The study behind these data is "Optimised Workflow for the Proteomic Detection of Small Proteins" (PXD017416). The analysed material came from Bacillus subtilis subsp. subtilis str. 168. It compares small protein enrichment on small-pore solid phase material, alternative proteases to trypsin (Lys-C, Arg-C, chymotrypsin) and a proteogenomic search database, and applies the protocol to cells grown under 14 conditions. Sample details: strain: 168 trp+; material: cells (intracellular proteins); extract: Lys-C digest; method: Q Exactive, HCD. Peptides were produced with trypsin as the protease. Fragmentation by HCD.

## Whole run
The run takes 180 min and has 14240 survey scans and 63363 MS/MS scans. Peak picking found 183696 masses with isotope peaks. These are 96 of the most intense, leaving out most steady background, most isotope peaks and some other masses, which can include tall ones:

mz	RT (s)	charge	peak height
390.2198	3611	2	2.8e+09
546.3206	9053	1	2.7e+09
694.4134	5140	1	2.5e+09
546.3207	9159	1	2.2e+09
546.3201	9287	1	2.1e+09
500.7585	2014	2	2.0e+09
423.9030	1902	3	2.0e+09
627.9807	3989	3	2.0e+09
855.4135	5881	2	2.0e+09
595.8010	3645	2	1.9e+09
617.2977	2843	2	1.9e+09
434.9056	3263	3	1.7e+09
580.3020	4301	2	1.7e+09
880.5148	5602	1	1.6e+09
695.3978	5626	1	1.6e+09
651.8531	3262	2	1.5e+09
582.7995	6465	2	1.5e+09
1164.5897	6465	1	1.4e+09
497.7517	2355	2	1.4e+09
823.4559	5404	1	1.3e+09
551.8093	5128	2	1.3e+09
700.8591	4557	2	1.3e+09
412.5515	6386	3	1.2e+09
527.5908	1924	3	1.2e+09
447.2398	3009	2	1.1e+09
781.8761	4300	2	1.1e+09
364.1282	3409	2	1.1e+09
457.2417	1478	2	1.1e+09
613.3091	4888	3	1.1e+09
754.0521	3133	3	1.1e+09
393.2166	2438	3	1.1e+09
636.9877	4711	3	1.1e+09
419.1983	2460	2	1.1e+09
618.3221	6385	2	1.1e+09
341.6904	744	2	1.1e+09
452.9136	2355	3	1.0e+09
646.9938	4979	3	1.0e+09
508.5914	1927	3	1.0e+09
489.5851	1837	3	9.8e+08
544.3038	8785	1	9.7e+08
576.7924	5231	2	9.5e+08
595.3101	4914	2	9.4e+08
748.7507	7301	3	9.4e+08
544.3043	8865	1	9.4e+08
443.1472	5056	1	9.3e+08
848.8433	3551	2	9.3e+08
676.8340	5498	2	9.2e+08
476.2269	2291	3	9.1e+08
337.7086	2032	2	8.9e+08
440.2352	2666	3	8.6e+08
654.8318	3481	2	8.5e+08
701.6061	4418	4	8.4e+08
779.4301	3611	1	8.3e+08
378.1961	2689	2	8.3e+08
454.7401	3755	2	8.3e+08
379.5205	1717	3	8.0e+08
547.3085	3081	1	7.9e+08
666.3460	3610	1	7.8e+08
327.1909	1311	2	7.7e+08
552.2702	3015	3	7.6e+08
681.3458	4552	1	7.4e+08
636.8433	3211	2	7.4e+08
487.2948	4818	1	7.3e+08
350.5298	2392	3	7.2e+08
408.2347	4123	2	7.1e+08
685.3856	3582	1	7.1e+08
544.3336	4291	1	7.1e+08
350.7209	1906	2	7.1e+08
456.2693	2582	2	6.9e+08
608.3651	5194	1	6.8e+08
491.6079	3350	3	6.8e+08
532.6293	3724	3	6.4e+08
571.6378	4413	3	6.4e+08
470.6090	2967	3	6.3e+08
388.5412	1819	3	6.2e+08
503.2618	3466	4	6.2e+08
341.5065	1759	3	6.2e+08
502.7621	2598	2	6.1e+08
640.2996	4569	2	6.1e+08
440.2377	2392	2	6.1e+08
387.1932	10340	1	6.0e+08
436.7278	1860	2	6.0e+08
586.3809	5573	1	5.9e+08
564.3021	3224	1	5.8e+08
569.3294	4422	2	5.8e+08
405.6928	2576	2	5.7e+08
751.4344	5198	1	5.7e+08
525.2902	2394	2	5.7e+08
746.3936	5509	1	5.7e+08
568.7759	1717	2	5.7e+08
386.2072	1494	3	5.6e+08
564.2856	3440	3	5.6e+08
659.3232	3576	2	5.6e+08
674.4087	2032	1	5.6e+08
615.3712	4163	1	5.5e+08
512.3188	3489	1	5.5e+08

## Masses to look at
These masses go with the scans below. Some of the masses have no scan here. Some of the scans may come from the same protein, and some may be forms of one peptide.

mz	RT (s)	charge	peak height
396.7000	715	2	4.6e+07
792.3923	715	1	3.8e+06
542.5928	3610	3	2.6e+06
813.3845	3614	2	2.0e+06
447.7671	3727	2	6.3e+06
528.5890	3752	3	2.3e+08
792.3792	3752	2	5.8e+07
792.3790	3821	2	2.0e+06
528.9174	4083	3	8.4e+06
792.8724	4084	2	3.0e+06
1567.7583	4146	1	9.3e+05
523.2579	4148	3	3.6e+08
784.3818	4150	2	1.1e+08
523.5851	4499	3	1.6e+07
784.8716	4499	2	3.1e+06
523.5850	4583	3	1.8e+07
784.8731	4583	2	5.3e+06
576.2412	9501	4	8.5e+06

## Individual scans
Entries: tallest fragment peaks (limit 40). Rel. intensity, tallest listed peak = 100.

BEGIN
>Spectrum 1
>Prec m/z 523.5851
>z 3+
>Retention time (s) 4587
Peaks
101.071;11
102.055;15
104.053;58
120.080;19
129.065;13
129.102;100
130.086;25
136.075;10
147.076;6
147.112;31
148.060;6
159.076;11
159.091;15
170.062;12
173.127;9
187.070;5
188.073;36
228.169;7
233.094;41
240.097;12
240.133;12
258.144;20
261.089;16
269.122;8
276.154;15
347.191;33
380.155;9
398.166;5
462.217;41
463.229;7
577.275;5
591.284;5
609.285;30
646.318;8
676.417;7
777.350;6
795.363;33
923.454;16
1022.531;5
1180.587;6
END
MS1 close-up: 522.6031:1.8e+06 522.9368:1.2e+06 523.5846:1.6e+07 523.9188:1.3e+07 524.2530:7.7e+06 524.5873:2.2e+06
Peptide: MEQGTVKWFN[Deamidated]AEK
Certainty: 99%
From: Cold shock protein CspC (cspC, P39158)
Peak labels: y1 = 147.112; y2 = 276.154; y3 = 347.191; y4 = 462.217; y5 = 609.285; y6 = 795.363; y7 = 923.454; y8 = 1022.531; y10 = 1180.587; b2 = 261.089; y1-18 = 129.102; y1-17 = 130.086; y2-18 = 258.144; y6-18 = 777.350; y11-17^2 = 646.318; a2 = 233.094; internal GT = 159.076; internal N[Deamidated]A = 187.070; internal VK = 228.169; internal KWFN[Deamidated] = 577.275; imm. Q = 101.071; imm. E = 102.055; imm. M = 104.053; imm. F = 120.080; imm. W = 159.091

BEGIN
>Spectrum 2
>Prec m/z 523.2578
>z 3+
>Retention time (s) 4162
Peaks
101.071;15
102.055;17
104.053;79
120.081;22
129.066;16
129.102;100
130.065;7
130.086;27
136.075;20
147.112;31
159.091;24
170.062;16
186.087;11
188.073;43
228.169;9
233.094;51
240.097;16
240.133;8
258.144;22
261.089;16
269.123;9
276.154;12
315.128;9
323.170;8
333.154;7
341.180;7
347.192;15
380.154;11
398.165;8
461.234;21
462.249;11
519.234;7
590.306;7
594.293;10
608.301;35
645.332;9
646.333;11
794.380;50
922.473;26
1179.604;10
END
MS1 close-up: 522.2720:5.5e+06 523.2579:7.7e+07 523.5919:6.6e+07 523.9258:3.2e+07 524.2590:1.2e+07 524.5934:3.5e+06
Against scan 1, the neutral mass is about 0.98 Da lighter. Shared peaks include scan 1's b2, y1, y2 and y3. Shifted by that mass: that scan's y4 to 461.234, y5 to 608.301, y6 to 794.380, y7 to 922.473, y10 to 1179.604.
Peptide: MEQGTVKWFNAEK
Certainty: 99%
From: Cold shock protein CspC (cspC, P39158)
Peak labels: y1 = 147.112; y2 = 276.154; y3 = 347.192; y4 = 461.234; y5 = 608.301; y6 = 794.380; y7 = 922.473; y10 = 1179.604; y10^2 = 590.306; b2 = 261.089; y1-18 = 129.102; y1-17 = 130.086; y2-18 = 258.144; y11-18^2 = 645.332; a2 = 233.094; internal QG = 186.087; internal VK = 228.169; internal EQG = 315.128; internal FNA = 333.154; internal KWF = 462.249; internal WFNA = 519.234; imm. Q = 101.071; imm. E = 102.055; imm. M = 104.053; imm. F = 120.081; imm. W = 159.091

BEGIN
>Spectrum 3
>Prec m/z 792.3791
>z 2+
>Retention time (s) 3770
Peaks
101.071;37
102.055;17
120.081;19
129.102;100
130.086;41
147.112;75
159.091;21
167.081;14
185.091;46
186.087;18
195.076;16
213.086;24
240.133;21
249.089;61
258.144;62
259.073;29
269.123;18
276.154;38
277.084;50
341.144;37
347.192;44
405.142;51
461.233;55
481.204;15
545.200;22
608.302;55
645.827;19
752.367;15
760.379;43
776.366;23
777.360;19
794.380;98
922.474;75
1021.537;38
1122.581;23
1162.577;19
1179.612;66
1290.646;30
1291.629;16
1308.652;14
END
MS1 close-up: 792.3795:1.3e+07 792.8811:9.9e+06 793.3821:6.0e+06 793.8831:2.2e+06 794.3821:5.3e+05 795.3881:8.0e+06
Against scan 2, the neutral mass is about 15.99 Da heavier. The peaks in common include scan 2's y1, y2, y3, y4, y5, y6, y7 and y10. Shifted by that mass: that scan's b2 to 277.084.
Peptide: M[Oxidation]EQGTVKWFNAEK
Certainty: 99%
From: Cold shock protein CspC (cspC, P39158)
Peak labels: y1 = 147.112; y2 = 276.154; y3 = 347.192; y4 = 461.233; y5 = 608.302; y6 = 794.380; y7 = 922.474; y8 = 1021.537; y9 = 1122.581; y10 = 1179.612; b2 = 277.084; b3 = 405.142; y1-18 = 129.102; y1-17 = 130.086; y2-18 = 258.144; y6-18 = 776.366; y6-17 = 777.360; y10-17 = 1162.577; y11-17 = 1290.646; y11-17^2 = 645.827; b2-64 = 213.086; b2-18 = 259.073; b3-64 = 341.144; b5-18 = 545.200; a2 = 249.089; prec-64^2 = 760.379; internal QG = 186.087; imm. Q = 101.071; imm. E = 102.055; imm. F = 120.081; imm. W = 159.091

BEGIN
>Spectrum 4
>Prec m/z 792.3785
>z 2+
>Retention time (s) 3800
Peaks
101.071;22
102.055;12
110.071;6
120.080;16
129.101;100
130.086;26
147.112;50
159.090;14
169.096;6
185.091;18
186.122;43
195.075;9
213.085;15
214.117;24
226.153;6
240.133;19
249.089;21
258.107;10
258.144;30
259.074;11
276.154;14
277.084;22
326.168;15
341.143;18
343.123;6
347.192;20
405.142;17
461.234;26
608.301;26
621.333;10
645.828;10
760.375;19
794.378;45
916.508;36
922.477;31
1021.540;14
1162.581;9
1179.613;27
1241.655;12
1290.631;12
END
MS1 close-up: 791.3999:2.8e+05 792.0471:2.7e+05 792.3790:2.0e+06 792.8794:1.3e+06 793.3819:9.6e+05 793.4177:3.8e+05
Same precursor as scan 3. The peaks in common include that scan's y2, y3, y4, y5, y6, y7, y8 and y10.
Peptide: M[Oxidation]EQGTVKWFNAEK
Certainty: 99%
From: Cold shock protein CspC (cspC, P39158)
Peak labels: y1 = 147.112; y2 = 276.154; y3 = 347.192; y4 = 461.234; y5 = 608.301; y6 = 794.378; y7 = 922.477; y8 = 1021.540; y10 = 1179.613; b2 = 277.084; b3 = 405.142; y1-18 = 129.101; y1-17 = 130.086; y2-18 = 258.144; y10-17 = 1162.581; y11-17 = 1290.631; y11-17^2 = 645.828; b2-64 = 213.085; b2-18 = 259.074; b3-64 = 341.143; a2 = 249.089; prec-64^2 = 760.375; internal EQ = 258.107; imm. Q = 101.071; imm. E = 102.055; imm. F = 120.080; imm. W = 159.090

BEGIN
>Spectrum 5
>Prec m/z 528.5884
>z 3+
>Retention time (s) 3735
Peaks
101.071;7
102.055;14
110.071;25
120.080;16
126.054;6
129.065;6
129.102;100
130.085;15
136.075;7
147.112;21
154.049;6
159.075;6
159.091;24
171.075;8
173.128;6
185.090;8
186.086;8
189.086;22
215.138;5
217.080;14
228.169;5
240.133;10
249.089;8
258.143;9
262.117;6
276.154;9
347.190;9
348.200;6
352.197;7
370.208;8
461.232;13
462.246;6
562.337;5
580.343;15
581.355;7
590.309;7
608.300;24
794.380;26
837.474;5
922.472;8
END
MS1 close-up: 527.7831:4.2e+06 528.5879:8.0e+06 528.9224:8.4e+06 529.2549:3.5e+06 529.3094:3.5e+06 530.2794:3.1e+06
The same neutral mass as scan 3, at another charge. Recurring here: scan 3's y1, y2, y3, y4, y5, y6 and y7.
Peptide: M[Oxidation]EQGTVKWFNAEK
Certainty: 99%
From: Cold shock protein CspC (cspC, P39158)
Peak labels: y1 = 147.112; y2 = 276.154; y3 = 347.190; y4 = 461.232; y5 = 608.300; y6 = 794.380; y7 = 922.472; y10^2 = 590.309; y1-18 = 129.102; y1-17 = 130.085; y2-18 = 258.143; a2 = 249.089; internal KWF = 462.246; imm. Q = 101.071; imm. E = 102.055; imm. F = 120.080; imm. W = 159.091

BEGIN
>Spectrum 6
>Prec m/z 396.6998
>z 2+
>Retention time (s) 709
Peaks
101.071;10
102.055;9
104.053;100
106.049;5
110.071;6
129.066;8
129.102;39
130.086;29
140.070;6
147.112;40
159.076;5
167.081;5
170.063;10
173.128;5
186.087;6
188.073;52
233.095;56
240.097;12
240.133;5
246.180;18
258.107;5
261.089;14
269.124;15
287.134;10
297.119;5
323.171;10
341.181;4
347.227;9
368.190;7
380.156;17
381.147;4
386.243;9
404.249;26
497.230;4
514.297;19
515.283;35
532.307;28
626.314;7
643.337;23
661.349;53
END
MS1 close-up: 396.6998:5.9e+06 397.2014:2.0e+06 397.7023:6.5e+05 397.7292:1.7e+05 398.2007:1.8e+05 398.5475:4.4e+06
Relative to scan 1, this peptide measures about 776.35 Da lighter. The peaks in common include scan 1's b2 and y1. Moved by the same mass: that scan's y8 to 246.180 (y2 here), y10 to 404.249 (y4 here).
Peptide: MEQGTVK
Certainty: 99%
From: Cold shock protein CspC (cspC, P39158)
Peak labels: y1 = 147.112; y2 = 246.180; y3 = 347.227; y4 = 404.249; y5 = 532.307; y6 = 661.349; b2 = 261.089; y1-18 = 129.102; y1-17 = 130.086; y4-18 = 386.243; y5-18 = 514.297; y5-17 = 515.283; y6-18 = 643.337; a2 = 233.095; internal GT = 159.076; internal QG = 186.087; internal EQ-18 = 240.097; internal EQ = 258.107; internal QGT-18 = 269.124; internal QGT = 287.134; imm. Q = 101.071; imm. E = 102.055; imm. M = 104.053

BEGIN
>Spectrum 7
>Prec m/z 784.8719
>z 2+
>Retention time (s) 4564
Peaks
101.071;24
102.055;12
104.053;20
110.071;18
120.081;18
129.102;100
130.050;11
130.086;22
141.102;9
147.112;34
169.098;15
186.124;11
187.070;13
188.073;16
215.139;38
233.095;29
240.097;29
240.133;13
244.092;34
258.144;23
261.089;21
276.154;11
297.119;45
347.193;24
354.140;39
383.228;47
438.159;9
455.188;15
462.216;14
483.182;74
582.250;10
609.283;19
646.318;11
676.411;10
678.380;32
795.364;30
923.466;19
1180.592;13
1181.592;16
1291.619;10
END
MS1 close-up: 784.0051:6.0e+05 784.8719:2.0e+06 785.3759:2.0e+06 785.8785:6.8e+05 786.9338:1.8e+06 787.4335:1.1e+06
Same neutral mass as scan 1, in a different charge state and at about the same time. Shared peaks include scan 1's y1, y2, y3, y4, y5, y6, y7 and y10.
Peptide: MEQGTVKWFN[Deamidated]AEK
Certainty: 99%
From: Cold shock protein CspC (cspC, P39158)
Peak labels: y1 = 147.112; y2 = 276.154; y3 = 347.193; y4 = 462.216; y5 = 609.283; y6 = 795.364; y7 = 923.466; y10 = 1180.592; b2 = 261.089; y1-18 = 129.102; y1-17 = 130.086; y2-18 = 258.144; y11-17 = 1291.619; y11-17^2 = 646.318; a2 = 233.095; imm. Q = 101.071; imm. E = 102.055; imm. M = 104.053; imm. F = 120.081; y10 isotope = 1181.592

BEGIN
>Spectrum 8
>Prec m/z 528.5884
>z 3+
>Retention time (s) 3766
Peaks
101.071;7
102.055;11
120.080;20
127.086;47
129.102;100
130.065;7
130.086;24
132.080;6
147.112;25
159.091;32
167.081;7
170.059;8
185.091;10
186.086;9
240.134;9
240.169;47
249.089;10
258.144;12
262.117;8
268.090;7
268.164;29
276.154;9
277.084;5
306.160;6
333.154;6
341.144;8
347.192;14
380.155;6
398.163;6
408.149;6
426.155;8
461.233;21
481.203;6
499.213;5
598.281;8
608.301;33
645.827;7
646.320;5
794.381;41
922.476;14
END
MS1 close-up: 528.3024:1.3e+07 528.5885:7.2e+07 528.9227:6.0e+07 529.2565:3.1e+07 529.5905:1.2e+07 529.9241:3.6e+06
The same precursor as scan 5. Recurring here: that scan's y1, y2, y3, y4, y5, y6 and y7.
Peptide: M[Oxidation]EQGTVKWFNAEK
Certainty: 99%
From: Cold shock protein CspC (cspC, P39158)
Peak labels: y1 = 147.112; y2 = 276.154; y3 = 347.192; y4 = 461.233; y5 = 608.301; y6 = 794.381; y7 = 922.476; b2 = 277.084; y1-18 = 129.102; y1-17 = 130.086; y2-18 = 258.144; y11-17^2 = 645.827; b3-64 = 341.144; b4-64 = 398.163; b5-64 = 499.213; b6-64 = 598.281; a2 = 249.089; internal QG = 186.086; internal FN = 262.117; internal FNA = 333.154; imm. Q = 101.071; imm. E = 102.055; imm. F = 120.080; imm. W = 159.091

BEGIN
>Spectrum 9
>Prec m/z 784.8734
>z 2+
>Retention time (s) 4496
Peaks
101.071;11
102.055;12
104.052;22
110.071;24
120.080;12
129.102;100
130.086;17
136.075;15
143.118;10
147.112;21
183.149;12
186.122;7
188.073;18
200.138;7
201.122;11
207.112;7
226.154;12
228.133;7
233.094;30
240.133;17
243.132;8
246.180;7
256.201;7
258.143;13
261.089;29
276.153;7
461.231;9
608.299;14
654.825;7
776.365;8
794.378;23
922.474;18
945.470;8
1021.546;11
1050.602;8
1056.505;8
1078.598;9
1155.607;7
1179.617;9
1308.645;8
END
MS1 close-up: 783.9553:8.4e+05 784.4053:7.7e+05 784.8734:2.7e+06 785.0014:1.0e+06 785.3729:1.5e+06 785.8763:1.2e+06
The same neutral mass as scan 1, in a different charge state, but 2 min earlier. A modification may sit on another residue here, which would move the fragments between the two sites. Shared peaks include that scan's b2, y1 and y2.
Peptide: MEQ[Deamidated]GTVKWFNAEK
Certainty: 99%
From: Cold shock protein CspC (cspC, P39158)
Peak labels: y1 = 147.112; y2 = 276.153; y4 = 461.231; y5 = 608.299; y6 = 794.378; y7 = 922.474; y8 = 1021.546; y10 = 1179.617; y11 = 1308.645; y11^2 = 654.825; b2 = 261.089; y1-18 = 129.102; y1-17 = 130.086; y2-18 = 258.143; a2 = 233.094; prec-17^2 = 776.365; internal TV = 201.122; imm. E = 102.055; imm. M = 104.052; imm. F = 120.080

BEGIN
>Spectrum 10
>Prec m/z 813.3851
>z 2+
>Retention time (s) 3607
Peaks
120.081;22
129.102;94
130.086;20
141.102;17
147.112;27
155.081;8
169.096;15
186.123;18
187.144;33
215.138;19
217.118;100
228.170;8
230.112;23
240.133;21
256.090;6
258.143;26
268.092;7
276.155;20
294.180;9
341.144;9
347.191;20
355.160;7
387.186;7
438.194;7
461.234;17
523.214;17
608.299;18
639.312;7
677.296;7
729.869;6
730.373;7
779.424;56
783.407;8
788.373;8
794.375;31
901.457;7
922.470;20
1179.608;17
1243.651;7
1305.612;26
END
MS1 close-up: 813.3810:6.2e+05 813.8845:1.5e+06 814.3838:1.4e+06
Relative to scan 3, the neutral mass is about 42.01 Da heavier. The peaks in common include that scan's y1, y2, y3, y4, y5, y6, y7 and y10.
Peptide: [Acetyl]-M[Oxidation]EQGTVKWFNAEK
Certainty: 99%
From: Cold shock protein CspC (cspC, P39158)
Peak labels: y1 = 147.112; y2 = 276.155; y3 = 347.191; y4 = 461.234; y5 = 608.299; y6 = 794.375; y7 = 922.470; y10 = 1179.608; y1-18 = 129.102; y1-17 = 130.086; y2-18 = 258.143; imm. F = 120.081

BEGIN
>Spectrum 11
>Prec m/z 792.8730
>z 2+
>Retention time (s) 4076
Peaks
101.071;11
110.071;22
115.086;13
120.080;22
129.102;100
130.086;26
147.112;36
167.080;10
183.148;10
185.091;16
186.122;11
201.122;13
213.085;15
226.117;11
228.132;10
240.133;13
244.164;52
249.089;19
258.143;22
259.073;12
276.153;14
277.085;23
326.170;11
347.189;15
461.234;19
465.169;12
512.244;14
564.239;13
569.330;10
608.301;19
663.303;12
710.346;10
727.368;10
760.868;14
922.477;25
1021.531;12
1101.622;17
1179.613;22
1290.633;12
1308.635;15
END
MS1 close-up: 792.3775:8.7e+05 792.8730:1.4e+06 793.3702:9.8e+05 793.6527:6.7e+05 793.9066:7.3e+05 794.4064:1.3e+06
Compared with scan 3, this peptide measures about 0.99 Da heavier. Shared peaks include scan 3's y1, y2, y3, y4, y5, y7, y8 and y10.
Peptide: M[Oxidation]EQ[Deamidated]GTVKWFNAEK
Certainty: 98%
From: Cold shock protein CspC (cspC, P39158)
Peak labels: y1 = 147.112; y2 = 276.153; y3 = 347.189; y4 = 461.234; y5 = 608.301; y7 = 922.477; y8 = 1021.531; y10 = 1179.613; y11 = 1308.635; b2 = 277.085; y1-18 = 129.102; y1-17 = 130.086; y2-18 = 258.143; y11-18 = 1290.633; y12-18^2 = 710.346; b2-64 = 213.085; b2-18 = 259.073; a2 = 249.089; prec-64^2 = 760.868; internal TV = 201.122; imm. F = 120.080

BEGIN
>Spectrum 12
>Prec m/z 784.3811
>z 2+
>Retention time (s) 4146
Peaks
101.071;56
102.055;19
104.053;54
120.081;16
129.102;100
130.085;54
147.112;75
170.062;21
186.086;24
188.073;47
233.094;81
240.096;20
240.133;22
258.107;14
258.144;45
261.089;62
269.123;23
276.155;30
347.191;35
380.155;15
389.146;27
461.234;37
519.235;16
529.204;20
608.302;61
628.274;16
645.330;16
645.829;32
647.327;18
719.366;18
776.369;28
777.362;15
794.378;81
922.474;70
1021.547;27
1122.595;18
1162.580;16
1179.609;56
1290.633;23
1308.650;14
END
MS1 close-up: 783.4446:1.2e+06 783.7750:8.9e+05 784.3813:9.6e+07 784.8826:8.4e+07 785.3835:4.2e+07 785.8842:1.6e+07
Same neutral mass as scan 2, in a different charge state and at about the same time. Shared peaks include that scan's y1, y2, y3, y4, y5, y6, y7 and y10.
Peptide: MEQGTVKWFNAEK
Certainty: 99%
From: Cold shock protein CspC (cspC, P39158)
Peak labels: y1 = 147.112; y2 = 276.155; y3 = 347.191; y4 = 461.234; y5 = 608.302; y6 = 794.378; y7 = 922.474; y8 = 1021.547; y9 = 1122.595; y10 = 1179.609; b2 = 261.089; b3 = 389.146; y1-18 = 129.102; y1-17 = 130.085; y2-18 = 258.144; y6-18 = 776.369; y10-17 = 1162.580; y11-17 = 1290.633; y11-18^2 = 645.330; y11-17^2 = 645.829; b5-18 = 529.204; b6-18 = 628.274; a2 = 233.094; internal QG = 186.086; internal EQ-18 = 240.096; internal EQ = 258.107; internal WFNA = 519.235; imm. Q = 101.071; imm. E = 102.055; imm. M = 104.053; imm. F = 120.081

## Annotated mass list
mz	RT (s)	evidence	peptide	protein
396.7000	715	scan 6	MEQGTVK	cspC
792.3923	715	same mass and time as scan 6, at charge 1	MEQGTVK	cspC
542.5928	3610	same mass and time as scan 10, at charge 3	[Acetyl]-M[Oxidation]EQGTVKWFNAEK	cspC
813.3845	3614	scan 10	[Acetyl]-M[Oxidation]EQGTVKWFNAEK	cspC
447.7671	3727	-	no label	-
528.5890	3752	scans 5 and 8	M[Oxidation]EQGTVKWFNAEK	cspC
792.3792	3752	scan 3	M[Oxidation]EQGTVKWFNAEK	cspC
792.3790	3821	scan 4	M[Oxidation]EQGTVKWFNAEK	cspC
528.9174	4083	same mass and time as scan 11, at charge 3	M[Oxidation]EQ[Deamidated]GTVKWFNAEK	cspC
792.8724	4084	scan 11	M[Oxidation]EQ[Deamidated]GTVKWFNAEK	cspC
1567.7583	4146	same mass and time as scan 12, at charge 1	MEQGTVKWFNAEK	cspC
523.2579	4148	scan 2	MEQGTVKWFNAEK	cspC
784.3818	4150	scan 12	MEQGTVKWFNAEK	cspC
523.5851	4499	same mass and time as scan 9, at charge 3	MEQ[Deamidated]GTVKWFNAEK	cspC
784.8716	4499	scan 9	MEQ[Deamidated]GTVKWFNAEK	cspC
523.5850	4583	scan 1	MEQGTVKWFN[Deamidated]AEK	cspC
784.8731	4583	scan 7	MEQGTVKWFN[Deamidated]AEK	cspC
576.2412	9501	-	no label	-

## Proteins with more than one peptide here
- Scans 1, 2, 3, 4, 5, 6, 7, 8, 9, 10, 11 and 12: 2 peptides of Cold shock protein CspC (cspC, P39158). These scans cover residues 1-13 of its 66 residues.